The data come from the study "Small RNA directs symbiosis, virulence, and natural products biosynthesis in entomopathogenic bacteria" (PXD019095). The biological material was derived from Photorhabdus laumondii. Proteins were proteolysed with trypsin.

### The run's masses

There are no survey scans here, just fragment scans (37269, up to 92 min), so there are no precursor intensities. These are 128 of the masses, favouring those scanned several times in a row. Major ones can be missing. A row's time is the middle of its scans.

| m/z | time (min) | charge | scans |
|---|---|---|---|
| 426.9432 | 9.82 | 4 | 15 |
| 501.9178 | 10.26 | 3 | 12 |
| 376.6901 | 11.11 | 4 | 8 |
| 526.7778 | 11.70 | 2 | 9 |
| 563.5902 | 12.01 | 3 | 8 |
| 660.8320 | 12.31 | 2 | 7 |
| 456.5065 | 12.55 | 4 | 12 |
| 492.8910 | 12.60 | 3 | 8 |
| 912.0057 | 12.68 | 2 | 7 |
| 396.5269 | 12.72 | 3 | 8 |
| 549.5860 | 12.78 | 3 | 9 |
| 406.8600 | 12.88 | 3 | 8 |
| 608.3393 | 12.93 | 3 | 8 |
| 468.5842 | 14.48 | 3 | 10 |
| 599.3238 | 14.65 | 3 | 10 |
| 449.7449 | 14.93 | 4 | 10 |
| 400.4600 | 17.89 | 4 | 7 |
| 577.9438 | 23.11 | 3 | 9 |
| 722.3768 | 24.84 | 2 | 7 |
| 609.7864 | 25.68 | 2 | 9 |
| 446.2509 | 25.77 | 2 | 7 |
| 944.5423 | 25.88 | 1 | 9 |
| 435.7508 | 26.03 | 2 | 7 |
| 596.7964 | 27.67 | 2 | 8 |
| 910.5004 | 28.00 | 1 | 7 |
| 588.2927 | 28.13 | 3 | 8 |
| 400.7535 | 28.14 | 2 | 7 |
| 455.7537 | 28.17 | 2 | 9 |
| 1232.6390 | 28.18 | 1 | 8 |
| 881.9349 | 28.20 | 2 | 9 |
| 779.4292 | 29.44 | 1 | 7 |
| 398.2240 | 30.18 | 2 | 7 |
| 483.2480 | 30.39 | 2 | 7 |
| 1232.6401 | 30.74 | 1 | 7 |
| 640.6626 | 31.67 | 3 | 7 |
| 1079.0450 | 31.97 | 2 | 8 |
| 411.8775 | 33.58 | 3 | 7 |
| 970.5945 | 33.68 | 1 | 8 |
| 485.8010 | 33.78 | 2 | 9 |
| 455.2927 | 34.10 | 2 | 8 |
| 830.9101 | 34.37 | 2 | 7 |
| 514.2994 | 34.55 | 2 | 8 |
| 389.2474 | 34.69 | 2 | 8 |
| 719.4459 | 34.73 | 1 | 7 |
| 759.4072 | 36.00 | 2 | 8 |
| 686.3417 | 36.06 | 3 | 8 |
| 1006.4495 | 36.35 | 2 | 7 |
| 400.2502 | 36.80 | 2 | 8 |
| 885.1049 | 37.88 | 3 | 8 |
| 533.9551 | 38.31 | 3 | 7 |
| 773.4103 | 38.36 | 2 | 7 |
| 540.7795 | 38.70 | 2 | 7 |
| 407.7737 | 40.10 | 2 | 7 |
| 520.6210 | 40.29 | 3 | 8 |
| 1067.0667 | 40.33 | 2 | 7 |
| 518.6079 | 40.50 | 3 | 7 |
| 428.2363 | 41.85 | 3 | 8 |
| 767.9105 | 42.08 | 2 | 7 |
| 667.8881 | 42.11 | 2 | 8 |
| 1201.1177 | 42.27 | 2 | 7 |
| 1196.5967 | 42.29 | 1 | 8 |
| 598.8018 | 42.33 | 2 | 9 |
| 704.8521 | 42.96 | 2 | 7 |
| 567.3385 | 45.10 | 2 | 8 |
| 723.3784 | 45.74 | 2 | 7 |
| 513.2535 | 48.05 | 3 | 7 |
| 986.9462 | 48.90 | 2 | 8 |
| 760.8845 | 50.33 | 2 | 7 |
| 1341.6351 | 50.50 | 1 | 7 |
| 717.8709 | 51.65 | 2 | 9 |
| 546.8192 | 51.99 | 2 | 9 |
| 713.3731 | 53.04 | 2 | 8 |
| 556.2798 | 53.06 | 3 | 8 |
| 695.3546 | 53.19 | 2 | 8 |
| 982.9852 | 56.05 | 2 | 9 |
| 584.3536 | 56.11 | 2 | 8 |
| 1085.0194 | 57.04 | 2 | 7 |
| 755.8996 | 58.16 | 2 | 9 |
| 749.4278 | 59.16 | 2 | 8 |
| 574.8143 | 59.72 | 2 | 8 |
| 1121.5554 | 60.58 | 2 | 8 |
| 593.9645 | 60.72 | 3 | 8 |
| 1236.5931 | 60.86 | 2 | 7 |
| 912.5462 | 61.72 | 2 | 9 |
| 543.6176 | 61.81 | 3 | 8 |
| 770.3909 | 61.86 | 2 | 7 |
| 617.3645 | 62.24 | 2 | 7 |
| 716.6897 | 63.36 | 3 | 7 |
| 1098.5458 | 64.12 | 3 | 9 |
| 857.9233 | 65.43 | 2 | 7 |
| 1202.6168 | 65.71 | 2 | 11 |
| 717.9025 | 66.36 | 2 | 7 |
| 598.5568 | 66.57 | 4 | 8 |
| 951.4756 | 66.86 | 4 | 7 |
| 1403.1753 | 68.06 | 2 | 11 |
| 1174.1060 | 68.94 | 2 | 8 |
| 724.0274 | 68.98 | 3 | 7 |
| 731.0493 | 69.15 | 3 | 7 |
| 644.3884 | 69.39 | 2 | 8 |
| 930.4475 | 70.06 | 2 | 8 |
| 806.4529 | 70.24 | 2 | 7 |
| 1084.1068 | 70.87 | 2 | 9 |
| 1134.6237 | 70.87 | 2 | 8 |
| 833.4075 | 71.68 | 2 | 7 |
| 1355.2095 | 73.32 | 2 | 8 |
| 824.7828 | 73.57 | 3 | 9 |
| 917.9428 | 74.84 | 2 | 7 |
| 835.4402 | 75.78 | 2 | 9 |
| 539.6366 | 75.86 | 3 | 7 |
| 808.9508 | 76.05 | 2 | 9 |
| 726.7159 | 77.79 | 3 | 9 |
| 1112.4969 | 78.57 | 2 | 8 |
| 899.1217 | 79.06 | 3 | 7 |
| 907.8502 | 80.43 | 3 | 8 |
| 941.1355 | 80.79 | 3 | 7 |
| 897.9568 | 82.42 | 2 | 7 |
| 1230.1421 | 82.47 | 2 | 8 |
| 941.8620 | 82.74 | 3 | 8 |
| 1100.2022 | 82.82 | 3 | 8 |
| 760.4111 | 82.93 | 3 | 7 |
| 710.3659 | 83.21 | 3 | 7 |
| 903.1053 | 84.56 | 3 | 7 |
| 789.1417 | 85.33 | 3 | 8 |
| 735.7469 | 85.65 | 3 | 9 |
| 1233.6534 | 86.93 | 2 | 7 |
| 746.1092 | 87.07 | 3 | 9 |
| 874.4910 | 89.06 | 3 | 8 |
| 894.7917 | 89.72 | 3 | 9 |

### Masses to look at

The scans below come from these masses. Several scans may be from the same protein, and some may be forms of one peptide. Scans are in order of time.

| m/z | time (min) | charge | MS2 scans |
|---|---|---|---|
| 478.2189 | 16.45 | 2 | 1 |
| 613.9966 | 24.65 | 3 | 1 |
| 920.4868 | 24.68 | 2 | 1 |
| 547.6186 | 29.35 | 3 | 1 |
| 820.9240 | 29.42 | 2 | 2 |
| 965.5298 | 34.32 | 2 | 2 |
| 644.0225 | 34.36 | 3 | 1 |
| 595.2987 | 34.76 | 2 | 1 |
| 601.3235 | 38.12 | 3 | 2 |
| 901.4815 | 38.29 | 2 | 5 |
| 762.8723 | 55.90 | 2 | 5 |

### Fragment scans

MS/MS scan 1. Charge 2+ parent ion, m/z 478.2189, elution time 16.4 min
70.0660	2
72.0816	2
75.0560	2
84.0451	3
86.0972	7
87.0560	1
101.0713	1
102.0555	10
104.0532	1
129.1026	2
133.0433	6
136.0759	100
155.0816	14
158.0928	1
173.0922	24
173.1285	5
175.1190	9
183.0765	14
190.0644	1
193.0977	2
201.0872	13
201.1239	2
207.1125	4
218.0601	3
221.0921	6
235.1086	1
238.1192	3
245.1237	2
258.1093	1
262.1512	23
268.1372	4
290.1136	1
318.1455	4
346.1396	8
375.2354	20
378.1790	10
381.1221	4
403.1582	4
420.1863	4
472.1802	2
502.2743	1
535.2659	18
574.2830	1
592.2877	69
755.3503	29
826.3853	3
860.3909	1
What it could be:
#1 EAYGC[Carbamidomethyl]ISR (confident)
Identified fragments: Imm-E-18 = 84.0451; Imm-L/I = 86.0972; a1 = 102.0555; Imm-C(cam) = 133.0433; Imm-Y = 136.0759; y1-17 = 158.0928; a2 = 173.0922; int. IS-28 = 173.1285; y1 = 175.1190; b2-18 = 183.0765; int. GC[Carbamidomethyl]-28 = 190.0644; int. YG-28 = 193.0977; b2 = 201.0872; int. IS = 201.1239; int. AY-28 = 207.1125; int. GC[Carbamidomethyl] = 218.0601; int. YG = 221.0921; int. AY = 235.1086; y2-17 = 245.1237; y2 = 262.1512; y4(2+) = 268.1372; b3-18 = 346.1396; y3 = 375.2354; y6(2+) = 378.1790; int. YGC[Carbamidomethyl] = 381.1221; b4-18 = 403.1582; y4 = 535.2659; y5-18 = 574.2830; y5 = 592.2877; y6 = 755.3503; y7 = 826.3853

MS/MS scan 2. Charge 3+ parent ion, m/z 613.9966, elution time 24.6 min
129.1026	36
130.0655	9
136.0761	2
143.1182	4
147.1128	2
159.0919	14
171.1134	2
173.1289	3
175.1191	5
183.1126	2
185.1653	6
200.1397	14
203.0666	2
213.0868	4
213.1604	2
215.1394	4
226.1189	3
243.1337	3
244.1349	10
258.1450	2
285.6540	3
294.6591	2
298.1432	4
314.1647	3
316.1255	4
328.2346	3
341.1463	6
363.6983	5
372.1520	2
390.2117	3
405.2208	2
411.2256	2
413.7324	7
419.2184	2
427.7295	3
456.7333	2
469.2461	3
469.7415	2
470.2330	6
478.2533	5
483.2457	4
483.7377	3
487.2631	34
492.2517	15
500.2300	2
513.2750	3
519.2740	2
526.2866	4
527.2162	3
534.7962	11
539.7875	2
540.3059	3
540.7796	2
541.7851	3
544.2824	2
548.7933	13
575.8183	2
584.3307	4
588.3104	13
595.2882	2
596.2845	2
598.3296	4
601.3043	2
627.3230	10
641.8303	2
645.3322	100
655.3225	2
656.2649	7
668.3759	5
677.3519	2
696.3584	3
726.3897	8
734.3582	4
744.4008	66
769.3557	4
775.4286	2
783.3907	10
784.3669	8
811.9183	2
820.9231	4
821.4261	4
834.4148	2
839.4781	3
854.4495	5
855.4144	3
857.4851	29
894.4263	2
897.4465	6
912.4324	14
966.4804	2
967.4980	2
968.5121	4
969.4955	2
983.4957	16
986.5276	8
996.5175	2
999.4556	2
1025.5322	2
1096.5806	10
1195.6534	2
What it could be:
#1 AKKPDQWEIVGTPQSR (confident)
Identified fragments: Imm-W = 159.0919; y1 = 175.1191; b2-17 = 183.1126; int. IV-28 = 185.1653; b2 = 200.1397; int. PD = 213.0868; int. IV = 213.1604; int. EI-28 = 215.1394; int. PQ = 226.1189; int. EI = 243.1337; y4(2+) = 244.1349; int. VGT = 258.1450; y5-18(2+) = 285.6540; y5(2+) = 294.6591; y6-18(2+) = 314.1647; int. WE = 316.1255; b3 = 328.2346; int. PDQ = 341.1463; y7-18(2+) = 363.6983; y3 = 390.2117; b7-17(2+) = 419.2184; b7(2+) = 427.7295; y4-18 = 469.2461; y4-17 = 470.2330; b8-18(2+) = 483.2457; b8-17(2+) = 483.7377; y4 = 487.2631; b8(2+) = 492.2517; b9-18(2+) = 539.7875; b9(2+) = 548.7933; y5 = 588.3104; b10(2+) = 598.3296; y6-18 = 627.3230; y11-18(2+) = 641.8303; y6 = 645.3322; int. PDQWE = 656.2649; b6 = 668.3759; y7-18 = 726.3897; y7 = 744.4008; int. PDQWEI = 769.3557; y14-18(2+) = 811.9183; y14(2+) = 820.9231; y14(2+) iso1 = 821.4261; y8-18 = 839.4781; b7 = 854.4495; y8 = 857.4851; y9-18 = 968.5121; y9-17 = 969.4955; b8 = 983.4957; y9 = 986.5276; b9 = 1096.5806; b10 = 1195.6534
Another precursor seems to contribute: DSIESGDITYK, charge 2, m/z 614.29; its peaks: y1 = 147.1128; b2 = 203.0666; y3 = 411.2256; y6 = 696.3584; y7 = 783.3907; y8 = 912.4324

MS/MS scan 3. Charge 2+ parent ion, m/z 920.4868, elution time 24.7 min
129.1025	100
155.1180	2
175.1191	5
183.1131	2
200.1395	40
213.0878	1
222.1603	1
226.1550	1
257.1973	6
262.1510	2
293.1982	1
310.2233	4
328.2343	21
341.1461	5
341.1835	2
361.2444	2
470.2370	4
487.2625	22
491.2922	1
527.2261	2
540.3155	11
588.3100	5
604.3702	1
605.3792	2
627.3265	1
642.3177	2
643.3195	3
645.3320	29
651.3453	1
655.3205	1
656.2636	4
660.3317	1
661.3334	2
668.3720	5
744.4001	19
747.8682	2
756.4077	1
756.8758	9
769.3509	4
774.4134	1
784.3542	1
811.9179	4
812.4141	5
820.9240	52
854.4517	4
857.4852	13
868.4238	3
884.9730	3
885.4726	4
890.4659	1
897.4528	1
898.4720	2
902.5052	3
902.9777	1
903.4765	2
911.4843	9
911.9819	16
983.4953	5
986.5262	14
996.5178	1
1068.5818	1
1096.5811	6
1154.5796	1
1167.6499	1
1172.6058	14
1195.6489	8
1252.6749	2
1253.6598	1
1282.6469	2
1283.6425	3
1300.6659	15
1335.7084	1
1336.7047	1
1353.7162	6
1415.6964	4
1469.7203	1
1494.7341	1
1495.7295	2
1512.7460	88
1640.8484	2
The same neutral mass as scan 2, in a different charge state and at about the same time. Recurring here: scan 2's y1, y4, y5, y6, y7, y8, y9 and y14(2+).
What it could be:
#1 AKKPDQWEIVGTPQSR (confident)
Identified fragments: y1 = 175.1191; b2-17 = 183.1131; b2 = 200.1395; int. PD = 213.0878; int. KP = 226.1550; int. KK = 257.1973; y2 = 262.1510; b3-18 = 310.2233; b3 = 328.2343; int. PDQ = 341.1461; int. KPD = 341.1835; y4-17 = 470.2370; y4 = 487.2625; int. PDQW = 527.2261; b5 = 540.3155; y5 = 588.3100; y6-18 = 627.3265; y11-17(2+) = 642.3177; y6 = 645.3320; b6-17 = 651.3453; int. PDQWE = 656.2636; b6 = 668.3720; y7 = 744.4001; y13-18(2+) = 747.8682; y13(2+) = 756.8758; int. PDQWEI = 769.3509; y14-18(2+) = 811.9179; y14-17(2+) = 812.4141; y14(2+) = 820.9240; b7 = 854.4517; y8 = 857.4852; y15(2+) = 884.9730; y15(2+) iso1 = 885.4726; prec-18(2+) = 911.4843; prec-17(2+) = 911.9819; b8 = 983.4953; y9 = 986.5262; a9 = 1068.5818; b9 = 1096.5811; a10 = 1167.6499; y10 = 1172.6058; b10 = 1195.6489; b11 = 1252.6749; b11 iso1 = 1253.6598; y11-18 = 1282.6469; y11-17 = 1283.6425; y11 = 1300.6659; b12-18 = 1335.7084; b12-18 iso1 = 1336.7047; b12 = 1353.7162; y12 = 1415.6964; y13-18 = 1494.7341; y13-17 = 1495.7295; y13 = 1512.7460; y14 = 1640.8484

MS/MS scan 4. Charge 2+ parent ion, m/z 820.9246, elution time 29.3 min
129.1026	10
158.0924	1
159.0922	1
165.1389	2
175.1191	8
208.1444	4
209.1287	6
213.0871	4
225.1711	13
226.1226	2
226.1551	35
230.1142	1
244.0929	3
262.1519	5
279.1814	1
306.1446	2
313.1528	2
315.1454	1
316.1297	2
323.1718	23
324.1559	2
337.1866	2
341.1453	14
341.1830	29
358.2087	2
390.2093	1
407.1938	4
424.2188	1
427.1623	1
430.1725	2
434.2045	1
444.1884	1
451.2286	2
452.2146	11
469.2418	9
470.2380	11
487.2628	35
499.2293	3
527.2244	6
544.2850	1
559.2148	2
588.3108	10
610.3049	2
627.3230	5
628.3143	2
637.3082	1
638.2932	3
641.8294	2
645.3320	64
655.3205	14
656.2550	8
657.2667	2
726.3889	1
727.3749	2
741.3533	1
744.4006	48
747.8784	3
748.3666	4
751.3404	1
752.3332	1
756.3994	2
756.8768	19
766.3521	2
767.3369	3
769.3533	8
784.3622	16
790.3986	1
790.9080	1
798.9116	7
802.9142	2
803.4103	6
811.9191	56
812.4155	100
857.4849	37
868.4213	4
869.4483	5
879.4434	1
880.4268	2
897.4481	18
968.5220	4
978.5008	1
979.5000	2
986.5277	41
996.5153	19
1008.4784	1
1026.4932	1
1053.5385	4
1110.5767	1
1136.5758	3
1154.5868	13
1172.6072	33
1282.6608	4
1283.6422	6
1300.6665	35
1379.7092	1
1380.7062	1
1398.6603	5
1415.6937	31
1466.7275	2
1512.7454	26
Compared with scan 3, the neutral mass is about 199.12 Da lighter. The peaks in common include scan 3's y7, y8, y9, y10, y11, y12, y13 and y13(2+). Moved by the same mass: that scan's b5 to 341.1830 (b3 here), b6 to 469.2418 (b4 here), b7 to 655.3205 (b5 here), b8 to 784.3622 (b6 here), b9 to 897.4481 (b7 here).
What it could be:
#1 KPDQWEIVGTPQSR (confident)
Identified fragments: y1-17 = 158.0924; Imm-W = 159.0922; y1 = 175.1191; b2-18 = 208.1444; b2-17 = 209.1287; int. PD = 213.0871; int. PQ = 226.1226; b2 = 226.1551; int. DQ = 244.0929; y2 = 262.1519; int. PQS = 313.1528; int. QW = 315.1454; int. WE = 316.1297; b3-18 = 323.1718; b3-17 = 324.1559; int. PDQ = 341.1453; b3 = 341.1830; y3 = 390.2093; int. DQW = 430.1725; int. QWE = 444.1884; b4-18 = 451.2286; b4-17 = 452.2146; b4 = 469.2418; y4-17 = 470.2380; y4 = 487.2628; int. PDQW = 527.2244; int. DQWE = 559.2148; y5 = 588.3108; y6-18 = 627.3230; b5-18 = 637.3082; b5-17 = 638.2932; y11-18(2+) = 641.8294; y6 = 645.3320; b5 = 655.3205; y7-18 = 726.3889; y7-17 = 727.3749; y7 = 744.4006; y13-18(2+) = 747.8784; y13-17(2+) = 748.3666; y13(2+) = 756.8768; b6-18 = 766.3521; b6-17 = 767.3369; int. PDQWEI = 769.3533; b6 = 784.3622; prec-18(2+) = 811.9191; prec-17(2+) = 812.4155; y8 = 857.4849; a7 = 869.4483; b7-18 = 879.4434; b7-17 = 880.4268; b7 = 897.4481; y9-18 = 968.5220; b8-18 = 978.5008; y9 = 986.5277; b8 = 996.5153; b9 = 1053.5385; b10-18 = 1136.5758; b10 = 1154.5868; y10 = 1172.6072; y11-18 = 1282.6608; y11-17 = 1283.6422; y11 = 1300.6665; b12 = 1379.7092; b12 iso1 = 1380.7062; y12-17 = 1398.6603; y12 = 1415.6937; b13 = 1466.7275; y13 = 1512.7454

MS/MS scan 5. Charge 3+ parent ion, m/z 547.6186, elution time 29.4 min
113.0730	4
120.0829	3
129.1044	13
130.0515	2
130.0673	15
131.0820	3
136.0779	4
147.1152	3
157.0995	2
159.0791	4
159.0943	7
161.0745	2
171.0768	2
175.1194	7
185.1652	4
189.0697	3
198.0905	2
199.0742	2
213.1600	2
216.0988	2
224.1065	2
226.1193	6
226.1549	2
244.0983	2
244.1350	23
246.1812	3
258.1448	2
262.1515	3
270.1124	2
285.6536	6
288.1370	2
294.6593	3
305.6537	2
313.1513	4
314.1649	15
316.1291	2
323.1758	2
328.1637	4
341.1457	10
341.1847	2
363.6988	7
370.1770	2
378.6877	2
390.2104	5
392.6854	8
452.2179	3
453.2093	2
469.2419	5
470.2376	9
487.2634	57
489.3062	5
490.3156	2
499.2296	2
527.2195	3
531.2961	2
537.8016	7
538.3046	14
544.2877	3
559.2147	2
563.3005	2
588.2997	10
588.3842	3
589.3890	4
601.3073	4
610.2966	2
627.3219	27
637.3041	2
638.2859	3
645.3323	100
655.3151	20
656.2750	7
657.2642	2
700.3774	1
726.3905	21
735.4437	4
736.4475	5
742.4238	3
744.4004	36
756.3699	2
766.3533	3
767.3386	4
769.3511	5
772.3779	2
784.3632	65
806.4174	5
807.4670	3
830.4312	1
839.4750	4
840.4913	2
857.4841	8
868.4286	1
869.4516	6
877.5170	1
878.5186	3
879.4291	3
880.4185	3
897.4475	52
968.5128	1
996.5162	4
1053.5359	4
The same neutral mass as scan 4, in a different charge state and at about the same time. Recurring here: that scan's b9, y1, y2, y3, y4, y6, y7 and y8.
What it could be:
#1 KPDQWEIVGTPQSR (confident)
Identified fragments: int. VG-28 = 129.1044; int. GT-28 = 131.0820; int. VG = 157.0995; int. GT = 159.0791; Imm-W = 159.0943; y1 = 175.1194; int. IV-28 = 185.1652; int. QS-18 = 198.0905; int. IV = 213.1600; int. QS = 216.0988; b4-18(2+) = 226.1193; b2 = 226.1549; y4(2+) = 244.1350; int. VGT = 258.1448; y2 = 262.1515; y5-18(2+) = 285.6536; int. WE-28 = 288.1370; y5(2+) = 294.6593; int. PQS = 313.1513; y6-18(2+) = 314.1649; int. WE = 316.1291; b5(2+) = 328.1637; int. PDQ = 341.1457; b3 = 341.1847; y7-18(2+) = 363.6988; y3 = 390.2104; b6(2+) = 392.6854; b4-17 = 452.2179; b4 = 469.2419; y4-17 = 470.2376; y4 = 487.2634; int. PDQW = 527.2195; int. DQWE = 559.2147; y6-18 = 627.3219; b5-18 = 637.3041; y6 = 645.3323; b5 = 655.3151; int. PDQWE = 656.2750; y7-18 = 726.3905; y7 = 744.4004; a6 = 756.3699; b6-18 = 766.3533; b6-17 = 767.3386; int. PDQWEI = 769.3511; b6 = 784.3632; y8-18 = 839.4750; y8-18 iso1 = 840.4913; y8 = 857.4841; a7 = 869.4516; b7-18 = 879.4291; b7-17 = 880.4185; b7 = 897.4475; y9-18 = 968.5128; b8 = 996.5162; b9 = 1053.5359

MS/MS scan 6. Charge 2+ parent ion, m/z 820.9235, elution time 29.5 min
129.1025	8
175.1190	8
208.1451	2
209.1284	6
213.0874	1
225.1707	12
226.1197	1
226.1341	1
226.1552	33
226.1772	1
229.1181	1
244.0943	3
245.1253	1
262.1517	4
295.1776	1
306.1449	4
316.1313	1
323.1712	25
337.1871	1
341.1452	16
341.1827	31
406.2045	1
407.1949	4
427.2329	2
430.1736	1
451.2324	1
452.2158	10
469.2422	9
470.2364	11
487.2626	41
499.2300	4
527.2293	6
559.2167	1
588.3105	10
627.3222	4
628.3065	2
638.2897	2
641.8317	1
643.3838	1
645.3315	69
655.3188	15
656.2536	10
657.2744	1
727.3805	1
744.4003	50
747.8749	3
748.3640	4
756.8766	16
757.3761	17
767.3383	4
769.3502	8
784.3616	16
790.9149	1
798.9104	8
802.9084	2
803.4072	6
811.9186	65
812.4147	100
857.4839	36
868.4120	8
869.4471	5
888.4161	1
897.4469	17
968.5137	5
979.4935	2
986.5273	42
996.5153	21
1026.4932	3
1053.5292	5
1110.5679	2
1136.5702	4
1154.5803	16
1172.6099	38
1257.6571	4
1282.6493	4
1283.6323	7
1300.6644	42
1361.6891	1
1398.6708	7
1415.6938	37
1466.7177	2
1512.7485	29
The same neutral mass as scan 5, in a different charge state and at about the same time. Recurring here: scan 5's b8, b9, y1, y2, y4, y6, y7 and y8.
What it could be:
#1 KPDQWEIVGTPQSR (confident)
Identified fragments: y1 = 175.1190; b2-18 = 208.1451; b2-17 = 209.1284; int. PD = 213.0874; int. PQ = 226.1197; b2 = 226.1552; int. DQ = 244.0943; y2-17 = 245.1253; y2 = 262.1517; int. WE = 316.1313; b3-18 = 323.1712; int. PDQ = 341.1452; b3 = 341.1827; int. DQW = 430.1736; b4-18 = 451.2324; b4-17 = 452.2158; b4 = 469.2422; y4-17 = 470.2364; y4 = 487.2626; int. PDQW = 527.2293; int. DQWE = 559.2167; y5 = 588.3105; y6-18 = 627.3222; y6-17 = 628.3065; b5-17 = 638.2897; y11-18(2+) = 641.8317; y6 = 645.3315; b5 = 655.3188; y7-17 = 727.3805; y7 = 744.4003; y13-18(2+) = 747.8749; y13-17(2+) = 748.3640; y13(2+) = 756.8766; y13(2+) iso1 = 757.3761; b6-17 = 767.3383; int. PDQWEI = 769.3502; b6 = 784.3616; prec-18(2+) = 811.9186; prec-17(2+) = 812.4147; y8 = 857.4839; a7 = 869.4471; b7 = 897.4469; y9-18 = 968.5137; b8-17 = 979.4935; y9 = 986.5273; b8 = 996.5153; b9 = 1053.5292; b10-18 = 1136.5702; b10 = 1154.5803; y10 = 1172.6099; y11-18 = 1282.6493; y11-17 = 1283.6323; y11 = 1300.6644; b12-18 = 1361.6891; y12-17 = 1398.6708; y12 = 1415.6938; b13 = 1466.7177; y13 = 1512.7485

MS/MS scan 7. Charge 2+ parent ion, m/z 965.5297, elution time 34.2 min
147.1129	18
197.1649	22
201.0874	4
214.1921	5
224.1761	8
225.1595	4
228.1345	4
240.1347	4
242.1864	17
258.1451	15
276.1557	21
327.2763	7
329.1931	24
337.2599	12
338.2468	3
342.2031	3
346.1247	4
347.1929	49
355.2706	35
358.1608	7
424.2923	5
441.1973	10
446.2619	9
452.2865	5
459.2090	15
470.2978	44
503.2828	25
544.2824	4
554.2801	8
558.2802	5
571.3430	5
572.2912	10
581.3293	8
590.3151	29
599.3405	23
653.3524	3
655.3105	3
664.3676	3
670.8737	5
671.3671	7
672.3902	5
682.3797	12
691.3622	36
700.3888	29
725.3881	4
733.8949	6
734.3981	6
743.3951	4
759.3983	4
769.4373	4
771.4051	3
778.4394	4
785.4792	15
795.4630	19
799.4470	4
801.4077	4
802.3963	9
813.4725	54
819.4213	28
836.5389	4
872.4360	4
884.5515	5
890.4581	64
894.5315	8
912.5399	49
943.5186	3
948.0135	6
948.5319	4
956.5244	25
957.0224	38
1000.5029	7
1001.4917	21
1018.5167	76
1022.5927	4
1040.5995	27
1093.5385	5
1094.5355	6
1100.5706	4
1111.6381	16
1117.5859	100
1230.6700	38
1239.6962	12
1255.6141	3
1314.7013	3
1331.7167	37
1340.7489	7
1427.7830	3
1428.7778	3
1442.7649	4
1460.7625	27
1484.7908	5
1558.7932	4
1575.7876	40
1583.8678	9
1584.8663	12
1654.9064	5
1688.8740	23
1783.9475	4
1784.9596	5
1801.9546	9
What it could be:
#1 KLIDETIVQAQTSGVAEK (confident)
Identified fragments: y1 = 147.1129; int. AE = 201.0874; a2 = 214.1921; b2-18 = 224.1761; b2-17 = 225.1595; int. VQ = 228.1345; b2 = 242.1864; y2-18 = 258.1451; y2 = 276.1557; a3 = 327.2763; b3-18 = 337.2599; b3-17 = 338.2468; int. LID = 342.2031; int. DET = 346.1247; y3 = 347.1929; b3 = 355.2706; int. IDE = 358.1608; y4 = 446.2619; b4-18 = 452.2865; int. IDET = 459.2090; b4 = 470.2978; y5 = 503.2828; a5 = 571.3430; b5-18 = 581.3293; y6 = 590.3151; b5 = 599.3405; b12(2+) = 670.8737; b12(2+) iso1 = 671.3671; a6 = 672.3902; b6-18 = 682.3797; y7 = 691.3622; b6 = 700.3888; b14-18(2+) = 733.8949; b14-18(2+) iso1 = 734.3981; a7 = 785.4792; b7-18 = 795.4630; y8-18 = 801.4077; y8-17 = 802.3963; b7 = 813.4725; y8 = 819.4213; a8 = 884.5515; y9 = 890.4581; b8-18 = 894.5315; b8 = 912.5399; prec-18(2+) = 956.5244; prec-17(2+) = 957.0224; y10-18 = 1000.5029; y10-17 = 1001.4917; y10 = 1018.5167; b9-18 = 1022.5927; b9 = 1040.5995; b10 = 1111.6381; y11 = 1117.5859; y12 = 1230.6700; b11 = 1239.6962; y13-17 = 1314.7013; y13 = 1331.7167; b12 = 1340.7489; b13 = 1427.7830; b13 iso1 = 1428.7778; y14 = 1460.7625; b14 = 1484.7908; y15 = 1575.7876; b15 = 1583.8678; b15 iso1 = 1584.8663; b16 = 1654.9064; y16 = 1688.8740; b17 = 1783.9475; b17 iso1 = 1784.9596; y17 = 1801.9546

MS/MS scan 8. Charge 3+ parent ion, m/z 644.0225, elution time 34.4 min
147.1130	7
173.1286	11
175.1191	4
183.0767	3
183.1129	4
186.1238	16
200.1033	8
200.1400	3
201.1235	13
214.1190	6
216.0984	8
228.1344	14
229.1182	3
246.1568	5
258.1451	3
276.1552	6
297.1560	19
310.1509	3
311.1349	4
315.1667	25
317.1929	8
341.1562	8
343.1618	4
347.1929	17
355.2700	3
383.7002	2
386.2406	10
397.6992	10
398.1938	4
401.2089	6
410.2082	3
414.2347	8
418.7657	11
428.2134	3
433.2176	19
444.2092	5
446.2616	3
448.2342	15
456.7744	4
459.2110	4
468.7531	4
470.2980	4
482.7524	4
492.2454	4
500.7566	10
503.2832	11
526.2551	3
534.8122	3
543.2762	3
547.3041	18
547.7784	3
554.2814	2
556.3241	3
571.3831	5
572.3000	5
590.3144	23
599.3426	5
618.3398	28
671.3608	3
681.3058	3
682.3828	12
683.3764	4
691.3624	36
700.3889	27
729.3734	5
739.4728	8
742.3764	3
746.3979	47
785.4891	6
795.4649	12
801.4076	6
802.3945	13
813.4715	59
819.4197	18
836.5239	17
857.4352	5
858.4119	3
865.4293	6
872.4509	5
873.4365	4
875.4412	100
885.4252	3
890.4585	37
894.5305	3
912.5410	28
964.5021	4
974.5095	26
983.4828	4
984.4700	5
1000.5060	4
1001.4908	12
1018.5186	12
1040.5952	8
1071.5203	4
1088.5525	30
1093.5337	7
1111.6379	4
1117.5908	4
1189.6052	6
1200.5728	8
Same neutral mass as scan 7, in a different charge state and at about the same time. The peaks in common include that scan's y4, y5, y6, y7, y8, y9, y10 and y11.
What it could be:
#1 KLIDETIVQAQTSGVAEK (confident)
Identified fragments: y1 = 147.1130; int. QA = 200.1033; int. VQ-28 = 200.1400; int. VQ = 228.1344; int. ID = 229.1182; y2-18 = 258.1451; y2 = 276.1552; y3 = 347.1929; b3 = 355.2700; y8-18(2+) = 401.2089; y4 = 446.2616; b8(2+) = 456.7744; int. IDET = 459.2110; b4 = 470.2980; y10-18(2+) = 500.7566; y5 = 503.2832; b10(2+) = 556.3241; y6-18 = 572.3000; y6 = 590.3144; b5 = 599.3426; b6-18 = 682.3828; b6-18 iso1 = 683.3764; y7 = 691.3624; b6 = 700.3889; a7 = 785.4891; b7-18 = 795.4649; y8-18 = 801.4076; y8-17 = 802.3945; b7 = 813.4715; y8 = 819.4197; y9-18 = 872.4509; y9-17 = 873.4365; y9 = 890.4585; b8-18 = 894.5305; b8 = 912.5410; y10-18 = 1000.5060; y10-17 = 1001.4908; y10 = 1018.5186; b9 = 1040.5952; b10 = 1111.6379; y11 = 1117.5908
Another precursor seems to contribute: VTNVEQAVMAAR, charge 2, m/z 644.84; its peaks: y1 = 175.1191; b2 = 201.1235; y2 = 246.1568; b3 = 315.1667; y3 = 317.1929; b4 = 414.2347; y4 = 448.2342; b5 = 543.2762; y5 = 547.3041; y6 = 618.3398; b7 = 742.3764; y7 = 746.3979; y8 = 875.4412; y9 = 974.5095; y10 = 1088.5525; y11 = 1189.6052

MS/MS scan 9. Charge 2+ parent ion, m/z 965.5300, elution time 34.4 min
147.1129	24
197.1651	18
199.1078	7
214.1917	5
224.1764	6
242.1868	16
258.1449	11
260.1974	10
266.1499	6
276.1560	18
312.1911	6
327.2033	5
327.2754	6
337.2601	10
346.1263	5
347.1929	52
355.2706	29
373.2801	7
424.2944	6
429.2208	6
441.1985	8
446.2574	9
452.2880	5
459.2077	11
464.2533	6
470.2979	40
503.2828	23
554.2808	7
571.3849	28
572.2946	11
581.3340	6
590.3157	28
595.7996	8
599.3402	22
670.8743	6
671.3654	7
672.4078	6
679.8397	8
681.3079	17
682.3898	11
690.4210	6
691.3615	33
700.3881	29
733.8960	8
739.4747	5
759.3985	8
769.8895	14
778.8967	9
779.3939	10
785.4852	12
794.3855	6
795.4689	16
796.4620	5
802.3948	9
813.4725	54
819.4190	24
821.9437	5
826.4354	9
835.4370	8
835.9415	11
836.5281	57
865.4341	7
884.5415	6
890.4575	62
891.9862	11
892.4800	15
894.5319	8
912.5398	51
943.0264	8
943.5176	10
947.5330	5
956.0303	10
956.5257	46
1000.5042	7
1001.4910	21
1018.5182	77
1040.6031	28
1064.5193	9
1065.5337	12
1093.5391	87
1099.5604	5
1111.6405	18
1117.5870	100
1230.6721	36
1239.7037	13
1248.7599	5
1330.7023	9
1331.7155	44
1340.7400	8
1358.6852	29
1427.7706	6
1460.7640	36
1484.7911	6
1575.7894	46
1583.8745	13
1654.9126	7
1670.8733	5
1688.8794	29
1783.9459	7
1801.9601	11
The same neutral mass as scan 8, in a different charge state and at about the same time. The peaks in common include that scan's y4, y5, y6, y7, y8, y9, y10 and y11.
What it could be:
#1 KLIDETIVQAQTSGVAEK (confident)
Identified fragments: y1 = 147.1129; a2 = 214.1917; b2-18 = 224.1764; b2 = 242.1868; y2-18 = 258.1449; y2 = 276.1560; a3 = 327.2754; b3-18 = 337.2601; int. DET = 346.1263; y3 = 347.1929; b3 = 355.2706; y4 = 446.2574; b4-18 = 452.2880; int. IDET = 459.2077; b4 = 470.2979; y5 = 503.2828; b5-18 = 581.3340; y6 = 590.3157; b5 = 599.3402; b12(2+) = 670.8743; b12(2+) iso1 = 671.3654; y7 = 691.3615; b6 = 700.3881; b14-18(2+) = 733.8960; y15-18(2+) = 779.3939; a7 = 785.4852; b7-18 = 795.4689; b7-18 iso1 = 796.4620; y8-17 = 802.3948; b7 = 813.4725; y8 = 819.4190; y16-18(2+) = 835.9415; a8 = 884.5415; y9 = 890.4575; b17(2+) = 892.4800; b8-18 = 894.5319; b8 = 912.5398; prec-18(2+) = 956.5257; y10-18 = 1000.5042; y10-17 = 1001.4910; y10 = 1018.5182; b9 = 1040.6031; b10 = 1111.6405; y11 = 1117.5870; y12 = 1230.6721; b11 = 1239.7037; y13 = 1331.7155; b12 = 1340.7400; b13 = 1427.7706; y14 = 1460.7640; b14 = 1484.7911; y15 = 1575.7894; b15 = 1583.8745; b16 = 1654.9126; y16-18 = 1670.8733; y16 = 1688.8794; b17 = 1783.9459; y17 = 1801.9601

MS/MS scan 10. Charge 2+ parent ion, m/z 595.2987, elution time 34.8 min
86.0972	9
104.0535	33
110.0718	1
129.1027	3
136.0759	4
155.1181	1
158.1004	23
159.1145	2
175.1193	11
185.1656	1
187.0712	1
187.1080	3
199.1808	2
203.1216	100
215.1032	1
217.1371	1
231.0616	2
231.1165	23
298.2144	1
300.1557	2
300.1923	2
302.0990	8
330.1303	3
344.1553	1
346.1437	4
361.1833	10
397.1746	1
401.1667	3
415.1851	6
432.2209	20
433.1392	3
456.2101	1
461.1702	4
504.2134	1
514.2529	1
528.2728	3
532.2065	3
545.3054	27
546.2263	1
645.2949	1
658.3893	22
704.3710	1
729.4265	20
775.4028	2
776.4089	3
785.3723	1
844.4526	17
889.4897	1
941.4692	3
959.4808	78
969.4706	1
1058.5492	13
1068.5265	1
What it could be:
#1 MVDDALLAGER (confident)
Identified fragments: Imm-L/I = 86.0972; Imm-M = 104.0535; y1 = 175.1193; int. DA = 187.0712; int. VD-28 = 187.1080; a2 = 203.1216; int. VD = 215.1032; int. DD = 231.0616; b2 = 231.1165; int. ALL = 298.2144; int. DAL = 300.1557; int. DDA = 302.0990; int. VDD = 330.1303; y3-17 = 344.1553; b3 = 346.1437; y3 = 361.1833; int. VDDA = 401.1667; int. DDAL = 415.1851; y4 = 432.2209; b4 = 461.1702; a5 = 504.2134; y5-17 = 528.2728; b5 = 532.2065; y5 = 545.3054; b6 = 645.2949; y6 = 658.3893; y7 = 729.4265; y8 = 844.4526; y9-18 = 941.4692; y9 = 959.4808; y10 = 1058.5492

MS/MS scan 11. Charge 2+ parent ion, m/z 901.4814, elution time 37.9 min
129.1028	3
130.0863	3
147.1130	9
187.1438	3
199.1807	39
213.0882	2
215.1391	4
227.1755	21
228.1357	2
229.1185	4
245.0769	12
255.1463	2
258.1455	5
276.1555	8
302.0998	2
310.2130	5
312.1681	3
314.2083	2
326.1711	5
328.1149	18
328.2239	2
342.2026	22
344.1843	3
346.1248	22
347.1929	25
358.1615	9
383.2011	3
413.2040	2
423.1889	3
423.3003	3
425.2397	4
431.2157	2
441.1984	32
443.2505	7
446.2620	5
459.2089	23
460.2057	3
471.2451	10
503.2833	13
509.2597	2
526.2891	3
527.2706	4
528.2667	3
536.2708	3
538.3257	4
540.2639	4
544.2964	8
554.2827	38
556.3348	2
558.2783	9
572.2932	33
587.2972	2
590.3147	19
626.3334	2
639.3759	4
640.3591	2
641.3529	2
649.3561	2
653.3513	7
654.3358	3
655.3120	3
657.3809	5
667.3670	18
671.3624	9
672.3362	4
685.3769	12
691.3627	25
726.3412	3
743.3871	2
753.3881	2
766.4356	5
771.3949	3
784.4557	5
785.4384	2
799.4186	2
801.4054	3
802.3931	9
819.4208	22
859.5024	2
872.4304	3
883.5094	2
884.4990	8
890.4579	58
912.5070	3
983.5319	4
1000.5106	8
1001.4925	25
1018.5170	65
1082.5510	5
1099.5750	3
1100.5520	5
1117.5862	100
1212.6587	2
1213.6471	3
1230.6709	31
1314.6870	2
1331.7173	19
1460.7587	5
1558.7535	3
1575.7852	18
Compared with scan 7, this peptide measures about 128.10 Da lighter. Shared peaks include scan 7's y8, y9, y10, y11, y12, y13, y14 and y15. Moved by the same mass: that scan's b3 to 227.1755 (b2 here), b4 to 342.2026 (b3 here), b5 to 471.2451 (b4 here), b6 to 572.2932 (b5 here), b7 to 685.3769 (b6 here).
What it could be:
#1 LIDETIVQAQTSGVAEK (confident)
Identified fragments: y1-18 = 129.1028; y1-17 = 130.0863; y1 = 147.1130; int. TI-28 = 187.1438; a2 = 199.1807; int. TI = 215.1391; b2 = 227.1755; int. VQ = 228.1357; int. ID = 229.1185; int. DE = 245.0769; y2-18 = 258.1455; y2 = 276.1555; a3 = 314.2083; int. ETI-18 = 326.1711; int. DET-18 = 328.1149; b3 = 342.2026; int. ETI = 344.1843; int. DET = 346.1248; y3 = 347.1929; int. IDE = 358.1615; a4 = 443.2505; y4 = 446.2620; int. IDET = 459.2089; int. IDET iso1 = 460.2057; b4 = 471.2451; y5 = 503.2833; a5 = 544.2964; b5-18 = 554.2827; b5 = 572.2932; y6 = 590.3147; a6 = 657.3809; b6-18 = 667.3670; b6 = 685.3769; y7 = 691.3627; b7-18 = 766.4356; y8-18 = 801.4054; y8-17 = 802.3931; y8 = 819.4208; a8 = 884.4990; y9 = 890.4579; b8 = 912.5070; y10-18 = 1000.5106; y10-17 = 1001.4925; y10 = 1018.5170; y11-18 = 1099.5750; y11-17 = 1100.5520; y11 = 1117.5862; b11 = 1212.6587; y12-17 = 1213.6471; y12 = 1230.6709; y13-17 = 1314.6870; y13 = 1331.7173; y14 = 1460.7587; y15-17 = 1558.7535; y15 = 1575.7852

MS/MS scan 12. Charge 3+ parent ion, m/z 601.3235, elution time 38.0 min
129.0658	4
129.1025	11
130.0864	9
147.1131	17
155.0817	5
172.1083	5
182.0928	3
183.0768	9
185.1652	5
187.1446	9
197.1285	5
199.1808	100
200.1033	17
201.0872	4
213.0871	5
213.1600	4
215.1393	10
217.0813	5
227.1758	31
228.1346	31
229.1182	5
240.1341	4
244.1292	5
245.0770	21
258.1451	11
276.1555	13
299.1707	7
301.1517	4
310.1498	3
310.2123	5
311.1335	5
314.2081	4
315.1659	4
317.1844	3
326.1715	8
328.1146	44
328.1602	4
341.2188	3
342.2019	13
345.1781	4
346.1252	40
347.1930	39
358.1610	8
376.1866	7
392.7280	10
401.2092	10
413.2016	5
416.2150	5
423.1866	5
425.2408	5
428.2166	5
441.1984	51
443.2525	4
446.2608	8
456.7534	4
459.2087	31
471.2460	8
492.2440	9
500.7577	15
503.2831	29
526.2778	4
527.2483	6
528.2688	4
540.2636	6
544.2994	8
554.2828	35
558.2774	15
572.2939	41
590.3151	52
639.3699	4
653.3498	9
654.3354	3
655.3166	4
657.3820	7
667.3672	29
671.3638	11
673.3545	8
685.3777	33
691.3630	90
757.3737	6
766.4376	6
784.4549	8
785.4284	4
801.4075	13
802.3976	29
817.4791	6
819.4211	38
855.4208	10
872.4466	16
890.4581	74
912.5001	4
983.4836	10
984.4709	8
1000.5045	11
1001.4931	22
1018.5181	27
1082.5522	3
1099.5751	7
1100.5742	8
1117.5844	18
The same neutral mass as scan 11, at another charge and at about the same time. The peaks in common include scan 11's y4, y5, y6, y7, y8, y9, y10 and y11.
What it could be:
#1 LIDETIVQAQTSGVAEK (confident)
Identified fragments: y1-18 = 129.1025; y1-17 = 130.0864; y1 = 147.1131; int. QA-28 = 172.1083; int. AE-18 = 183.0768; int. IV-28 = 185.1652; int. TI-28 = 187.1446; int. TI-18 = 197.1285; a2 = 199.1808; int. QA = 200.1033; int. AE = 201.0872; int. IV = 213.1600; int. TI = 215.1393; int. DE-28 = 217.0813; b2 = 227.1758; int. VQ = 228.1346; int. ID = 229.1182; int. SGV = 244.1292; int. DE = 245.0770; y2-18 = 258.1451; y2 = 276.1555; int. VQA = 299.1707; int. AQT = 301.1517; a3 = 314.2081; int. SGVA = 315.1659; int. DET-18 = 328.1146; int. QAQ = 328.1602; int. IVQ = 341.2188; b3 = 342.2019; int. TSGV = 345.1781; int. DET = 346.1252; y3 = 347.1930; int. IDE = 358.1610; y8-18(2+) = 401.2092; a4 = 443.2525; y4 = 446.2608; int. IDET = 459.2087; b4 = 471.2460; y10-18(2+) = 500.7577; y5 = 503.2831; a5 = 544.2994; b5-18 = 554.2828; b5 = 572.2939; y6 = 590.3151; a6 = 657.3820; b6-18 = 667.3672; y7-18 = 673.3545; b6 = 685.3777; y7 = 691.3630; b7-18 = 766.4376; y8-18 = 801.4075; y8-17 = 802.3976; y8 = 819.4211; y9-18 = 872.4466; y9 = 890.4581; b8 = 912.5001; y10-18 = 1000.5045; y10-17 = 1001.4931; y10 = 1018.5181; y11-18 = 1099.5751; y11-18 iso1 = 1100.5742; y11 = 1117.5844

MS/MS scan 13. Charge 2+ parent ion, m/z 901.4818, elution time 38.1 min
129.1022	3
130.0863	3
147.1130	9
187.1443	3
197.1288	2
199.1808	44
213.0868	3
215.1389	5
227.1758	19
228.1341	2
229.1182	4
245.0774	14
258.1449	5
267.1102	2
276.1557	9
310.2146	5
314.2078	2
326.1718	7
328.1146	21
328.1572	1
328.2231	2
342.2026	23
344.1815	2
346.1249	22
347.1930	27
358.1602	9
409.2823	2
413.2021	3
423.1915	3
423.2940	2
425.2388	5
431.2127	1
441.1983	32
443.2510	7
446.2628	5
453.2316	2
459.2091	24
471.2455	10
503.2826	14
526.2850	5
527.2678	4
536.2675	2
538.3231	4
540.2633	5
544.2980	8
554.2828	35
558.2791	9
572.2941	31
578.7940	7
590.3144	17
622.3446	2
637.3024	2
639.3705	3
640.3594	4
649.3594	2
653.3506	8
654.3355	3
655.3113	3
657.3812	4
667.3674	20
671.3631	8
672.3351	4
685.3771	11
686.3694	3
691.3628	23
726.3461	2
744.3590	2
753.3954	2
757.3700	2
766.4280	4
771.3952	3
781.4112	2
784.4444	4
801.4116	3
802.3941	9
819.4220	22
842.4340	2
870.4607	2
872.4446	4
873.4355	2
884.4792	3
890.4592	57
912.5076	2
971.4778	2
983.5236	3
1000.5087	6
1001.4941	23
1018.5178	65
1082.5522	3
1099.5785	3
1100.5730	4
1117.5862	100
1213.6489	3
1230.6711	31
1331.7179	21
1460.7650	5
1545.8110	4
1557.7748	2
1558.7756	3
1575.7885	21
The same neutral mass as scan 12, in a different charge state and at about the same time. Shared peaks include scan 12's y4, y5, y6, y7, y8, y9, y10 and y11.
What it could be:
#1 LIDETIVQAQTSGVAEK (confident)
Identified fragments: y1-18 = 129.1022; y1-17 = 130.0863; y1 = 147.1130; int. TI-28 = 187.1443; int. TI-18 = 197.1288; a2 = 199.1808; int. TI = 215.1389; b2 = 227.1758; int. VQ = 228.1341; int. ID = 229.1182; int. DE = 245.0774; y2-18 = 258.1449; y2 = 276.1557; a3 = 314.2078; int. ETI-18 = 326.1718; int. DET-18 = 328.1146; int. QAQ = 328.1572; b3 = 342.2026; int. ETI = 344.1815; int. DET = 346.1249; y3 = 347.1930; int. IDE = 358.1602; a4 = 443.2510; y4 = 446.2628; b4-18 = 453.2316; int. IDET = 459.2091; b4 = 471.2455; y5 = 503.2826; a5 = 544.2980; b5-18 = 554.2828; b5 = 572.2941; y6 = 590.3144; a6 = 657.3812; b6-18 = 667.3674; b6 = 685.3771; b6 iso1 = 686.3694; y7 = 691.3628; b7-18 = 766.4280; b7 = 784.4444; y8-18 = 801.4116; y8-17 = 802.3941; y8 = 819.4220; y9-18 = 872.4446; y9-17 = 873.4355; y9 = 890.4592; b8 = 912.5076; y10-18 = 1000.5087; y10-17 = 1001.4941; y10 = 1018.5178; y11-18 = 1099.5785; y11-18 iso1 = 1100.5730; y11 = 1117.5862; y12-17 = 1213.6489; y12 = 1230.6711; y13 = 1331.7179; y14 = 1460.7650; y15-18 = 1557.7748; y15-18 iso1 = 1558.7756; y15 = 1575.7885

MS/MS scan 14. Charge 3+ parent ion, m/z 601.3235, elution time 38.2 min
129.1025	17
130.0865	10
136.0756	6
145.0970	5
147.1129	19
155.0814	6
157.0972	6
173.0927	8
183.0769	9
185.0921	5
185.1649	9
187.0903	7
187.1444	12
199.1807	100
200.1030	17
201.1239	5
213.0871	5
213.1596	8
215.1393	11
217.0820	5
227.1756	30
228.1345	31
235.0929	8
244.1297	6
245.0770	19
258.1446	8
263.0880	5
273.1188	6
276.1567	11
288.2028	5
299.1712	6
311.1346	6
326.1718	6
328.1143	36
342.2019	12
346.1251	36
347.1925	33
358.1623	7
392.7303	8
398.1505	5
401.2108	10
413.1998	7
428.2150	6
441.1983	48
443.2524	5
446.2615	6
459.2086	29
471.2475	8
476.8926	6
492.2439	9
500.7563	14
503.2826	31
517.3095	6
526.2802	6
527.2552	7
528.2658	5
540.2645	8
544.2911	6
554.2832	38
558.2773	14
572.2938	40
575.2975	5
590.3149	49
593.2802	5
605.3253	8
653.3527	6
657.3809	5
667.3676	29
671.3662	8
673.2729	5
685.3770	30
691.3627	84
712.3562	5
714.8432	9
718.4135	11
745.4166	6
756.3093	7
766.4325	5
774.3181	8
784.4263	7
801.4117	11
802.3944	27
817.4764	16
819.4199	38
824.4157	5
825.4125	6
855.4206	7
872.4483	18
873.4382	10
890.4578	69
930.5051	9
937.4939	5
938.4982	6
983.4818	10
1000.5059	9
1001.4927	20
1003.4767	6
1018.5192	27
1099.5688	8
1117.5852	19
The same precursor as scan 12 and at about the same time. Recurring here: scan 12's y4, y5, y6, y7, y8, y9, y10 and y11.
What it could be:
#1 LIDETIVQAQTSGVAEK (confident)
Identified fragments: y1-18 = 129.1025; y1-17 = 130.0865; y1 = 147.1129; int. GV = 157.0972; int. IV-28 = 185.1649; int. TI-28 = 187.1444; a2 = 199.1807; int. QA = 200.1030; int. IV = 213.1596; int. TI = 215.1393; int. DE-28 = 217.0820; b2 = 227.1756; int. VQ = 228.1345; int. SGV = 244.1297; int. DE = 245.0770; y2-18 = 258.1446; y2 = 276.1567; int. VQA = 299.1712; int. DET-18 = 328.1143; b3 = 342.2019; int. DET = 346.1251; y3 = 347.1925; int. IDE = 358.1623; y8-18(2+) = 401.2108; a4 = 443.2524; y4 = 446.2615; int. IDET = 459.2086; b4 = 471.2475; y10-18(2+) = 500.7563; y5 = 503.2826; a5 = 544.2911; b5-18 = 554.2832; b5 = 572.2938; y6 = 590.3149; a6 = 657.3809; b6-18 = 667.3676; b6 = 685.3770; y7 = 691.3627; b7-18 = 766.4325; y8-18 = 801.4117; y8-17 = 802.3944; y8 = 819.4199; y9-18 = 872.4483; y9-17 = 873.4382; y9 = 890.4578; y10-18 = 1000.5059; y10-17 = 1001.4927; y10 = 1018.5192; y11-18 = 1099.5688; y11 = 1117.5852

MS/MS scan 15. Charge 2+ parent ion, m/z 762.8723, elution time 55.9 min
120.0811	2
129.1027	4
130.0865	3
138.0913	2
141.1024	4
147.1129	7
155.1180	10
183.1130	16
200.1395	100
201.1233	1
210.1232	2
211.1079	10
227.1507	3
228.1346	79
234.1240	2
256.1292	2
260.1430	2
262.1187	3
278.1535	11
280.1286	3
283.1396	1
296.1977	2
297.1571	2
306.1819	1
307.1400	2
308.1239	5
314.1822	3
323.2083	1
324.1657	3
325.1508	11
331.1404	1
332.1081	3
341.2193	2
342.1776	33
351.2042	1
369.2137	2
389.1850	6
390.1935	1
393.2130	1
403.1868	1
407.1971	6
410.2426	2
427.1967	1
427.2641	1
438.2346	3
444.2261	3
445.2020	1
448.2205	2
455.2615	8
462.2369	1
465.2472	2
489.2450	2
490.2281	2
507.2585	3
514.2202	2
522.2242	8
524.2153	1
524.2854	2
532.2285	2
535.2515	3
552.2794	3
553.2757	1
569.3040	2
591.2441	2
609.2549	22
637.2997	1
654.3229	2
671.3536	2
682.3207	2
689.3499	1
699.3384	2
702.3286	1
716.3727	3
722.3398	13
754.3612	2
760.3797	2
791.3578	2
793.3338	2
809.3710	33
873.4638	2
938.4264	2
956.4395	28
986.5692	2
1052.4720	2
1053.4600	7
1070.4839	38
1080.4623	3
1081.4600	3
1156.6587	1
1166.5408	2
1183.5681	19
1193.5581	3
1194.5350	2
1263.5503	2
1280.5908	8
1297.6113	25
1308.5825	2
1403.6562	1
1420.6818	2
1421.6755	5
What it could be:
#1 NLNLNFSLSDEMK (confident)
Identified fragments: Imm-F = 120.0811; y1-18 = 129.1027; y1-17 = 130.0865; y1 = 147.1129; int. SL-18 = 183.1130; a2 = 200.1395; int. SL = 201.1233; b2-18 = 210.1232; b2-17 = 211.1079; b2 = 228.1346; int. NF-28 = 234.1240; y2-18 = 260.1430; int. NF = 262.1187; y2 = 278.1535; a3 = 314.1822; b3-18 = 324.1657; b3-17 = 325.1508; int. SDE = 332.1081; int. LNL = 341.2193; b3 = 342.1776; y3-18 = 389.1850; y3-18 iso1 = 390.1935; int. SLSD = 403.1868; y3 = 407.1971; a4 = 427.2641; b4-17 = 438.2346; b4 = 455.2615; int. LNFS = 462.2369; int. NLNF = 489.2450; y4 = 522.2242; b5-17 = 552.2794; b5-17 iso1 = 553.2757; b5 = 569.3040; y5-18 = 591.2441; y5 = 609.2549; b6 = 716.3727; y6 = 722.3398; prec-17(2+) = 754.3612; y7-18 = 791.3578; y7 = 809.3710; y8-18 = 938.4264; y8 = 956.4395; y9-18 = 1052.4720; y9-17 = 1053.4600; y9 = 1070.4839; y10-17 = 1166.5408; y10 = 1183.5681; y11-17 = 1280.5908; y11 = 1297.6113

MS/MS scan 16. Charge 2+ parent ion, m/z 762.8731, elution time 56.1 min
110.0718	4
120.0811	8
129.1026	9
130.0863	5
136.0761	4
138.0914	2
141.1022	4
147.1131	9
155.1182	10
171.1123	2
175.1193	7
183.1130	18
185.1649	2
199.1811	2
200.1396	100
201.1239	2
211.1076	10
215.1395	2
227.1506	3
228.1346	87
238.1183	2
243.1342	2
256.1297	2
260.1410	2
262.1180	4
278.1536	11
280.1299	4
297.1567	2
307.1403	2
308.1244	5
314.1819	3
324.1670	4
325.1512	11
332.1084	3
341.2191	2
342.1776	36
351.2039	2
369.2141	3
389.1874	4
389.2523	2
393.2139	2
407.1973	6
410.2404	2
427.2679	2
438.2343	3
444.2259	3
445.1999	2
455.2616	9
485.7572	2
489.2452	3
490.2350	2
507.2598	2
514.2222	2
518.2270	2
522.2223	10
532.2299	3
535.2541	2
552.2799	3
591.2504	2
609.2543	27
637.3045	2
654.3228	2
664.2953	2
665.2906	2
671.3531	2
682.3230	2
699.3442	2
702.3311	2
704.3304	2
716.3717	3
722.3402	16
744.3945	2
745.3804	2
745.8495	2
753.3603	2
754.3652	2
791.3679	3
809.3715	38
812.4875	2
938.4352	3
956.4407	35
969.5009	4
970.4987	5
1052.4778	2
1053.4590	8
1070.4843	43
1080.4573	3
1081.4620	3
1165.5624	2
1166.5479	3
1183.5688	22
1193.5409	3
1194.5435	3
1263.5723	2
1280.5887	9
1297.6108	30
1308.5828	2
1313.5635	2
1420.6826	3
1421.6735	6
Same precursor as scan 15 and at about the same time. The peaks in common include that scan's y4, y5, y6, y7, y8, y9, y10 and y11.
What it could be:
#1 NLNLNFSLSDEMK (confident)
Identified fragments: Imm-F = 120.0811; y1-18 = 129.1026; y1-17 = 130.0863; y1 = 147.1131; int. SL-18 = 183.1130; a2 = 200.1396; int. SL = 201.1239; b2-17 = 211.1076; b2 = 228.1346; y2-18 = 260.1410; int. NF = 262.1180; y2 = 278.1536; a3 = 314.1819; b3-18 = 324.1670; b3-17 = 325.1512; int. SDE = 332.1084; int. LNL = 341.2191; b3 = 342.1776; y3-18 = 389.1874; y3 = 407.1973; a4 = 427.2679; b4-17 = 438.2343; int. LSDE = 445.1999; b4 = 455.2616; int. NLNF = 489.2452; y4 = 522.2223; b5-17 = 552.2799; y5-18 = 591.2504; y5 = 609.2543; b6-17 = 699.3442; y6-18 = 704.3304; b6 = 716.3717; y6 = 722.3402; prec-17(2+) = 754.3652; y7-18 = 791.3679; y7 = 809.3715; y8-18 = 938.4352; y8 = 956.4407; y9-18 = 1052.4778; y9-17 = 1053.4590; y9 = 1070.4843; y10-18 = 1165.5624; y10-17 = 1166.5479; y10 = 1183.5688; y11-17 = 1280.5887; y11 = 1297.6108

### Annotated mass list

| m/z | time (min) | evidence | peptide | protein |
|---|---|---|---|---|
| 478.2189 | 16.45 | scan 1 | EAYGC[Carbamidomethyl]ISR | Glutamate/aspartate ABC transporter substrate-binding protein (A0A6L9JJC4) |
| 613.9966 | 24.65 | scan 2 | AKKPDQWEIVGTPQSR | Glutamate/aspartate ABC transporter substrate-binding protein (A0A6L9JJC4) |
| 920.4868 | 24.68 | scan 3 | AKKPDQWEIVGTPQSR | Glutamate/aspartate ABC transporter substrate-binding protein (A0A6L9JJC4) |
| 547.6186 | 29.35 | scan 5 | KPDQWEIVGTPQSR | Glutamate/aspartate ABC transporter substrate-binding protein (A0A6L9JJC4) |
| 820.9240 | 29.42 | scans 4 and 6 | KPDQWEIVGTPQSR | Glutamate/aspartate ABC transporter substrate-binding protein (A0A6L9JJC4) |
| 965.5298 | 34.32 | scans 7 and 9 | KLIDETIVQAQTSGVAEK | Glutamate/aspartate ABC transporter substrate-binding protein (A0A6L9JJC4) |
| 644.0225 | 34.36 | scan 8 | KLIDETIVQAQTSGVAEK | Glutamate/aspartate ABC transporter substrate-binding protein (A0A6L9JJC4) |
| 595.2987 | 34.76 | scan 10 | MVDDALLAGER | Glutamate/aspartate ABC transporter substrate-binding protein (A0A6L9JJC4) |
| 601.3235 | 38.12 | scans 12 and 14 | LIDETIVQAQTSGVAEK | Glutamate/aspartate ABC transporter substrate-binding protein (A0A6L9JJC4) |
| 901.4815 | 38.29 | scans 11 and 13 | LIDETIVQAQTSGVAEK | Glutamate/aspartate ABC transporter substrate-binding protein (A0A6L9JJC4) |
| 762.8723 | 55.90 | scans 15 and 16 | NLNLNFSLSDEMK | Glutamate/aspartate ABC transporter substrate-binding protein (A0A6L9JJC4) |

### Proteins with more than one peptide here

- Scans 1, 2, 3, 4, 5, 6, 7, 8, 9, 10, 11, 12, 13, 14, 15 and 16: 7 peptides of Glutamate/aspartate ABC transporter substrate-binding protein (GPY51_11870, A0A6L9JJC4). These scans cover residues 198-208, 211-234, 242-259 and 273-285 of its 297 residues.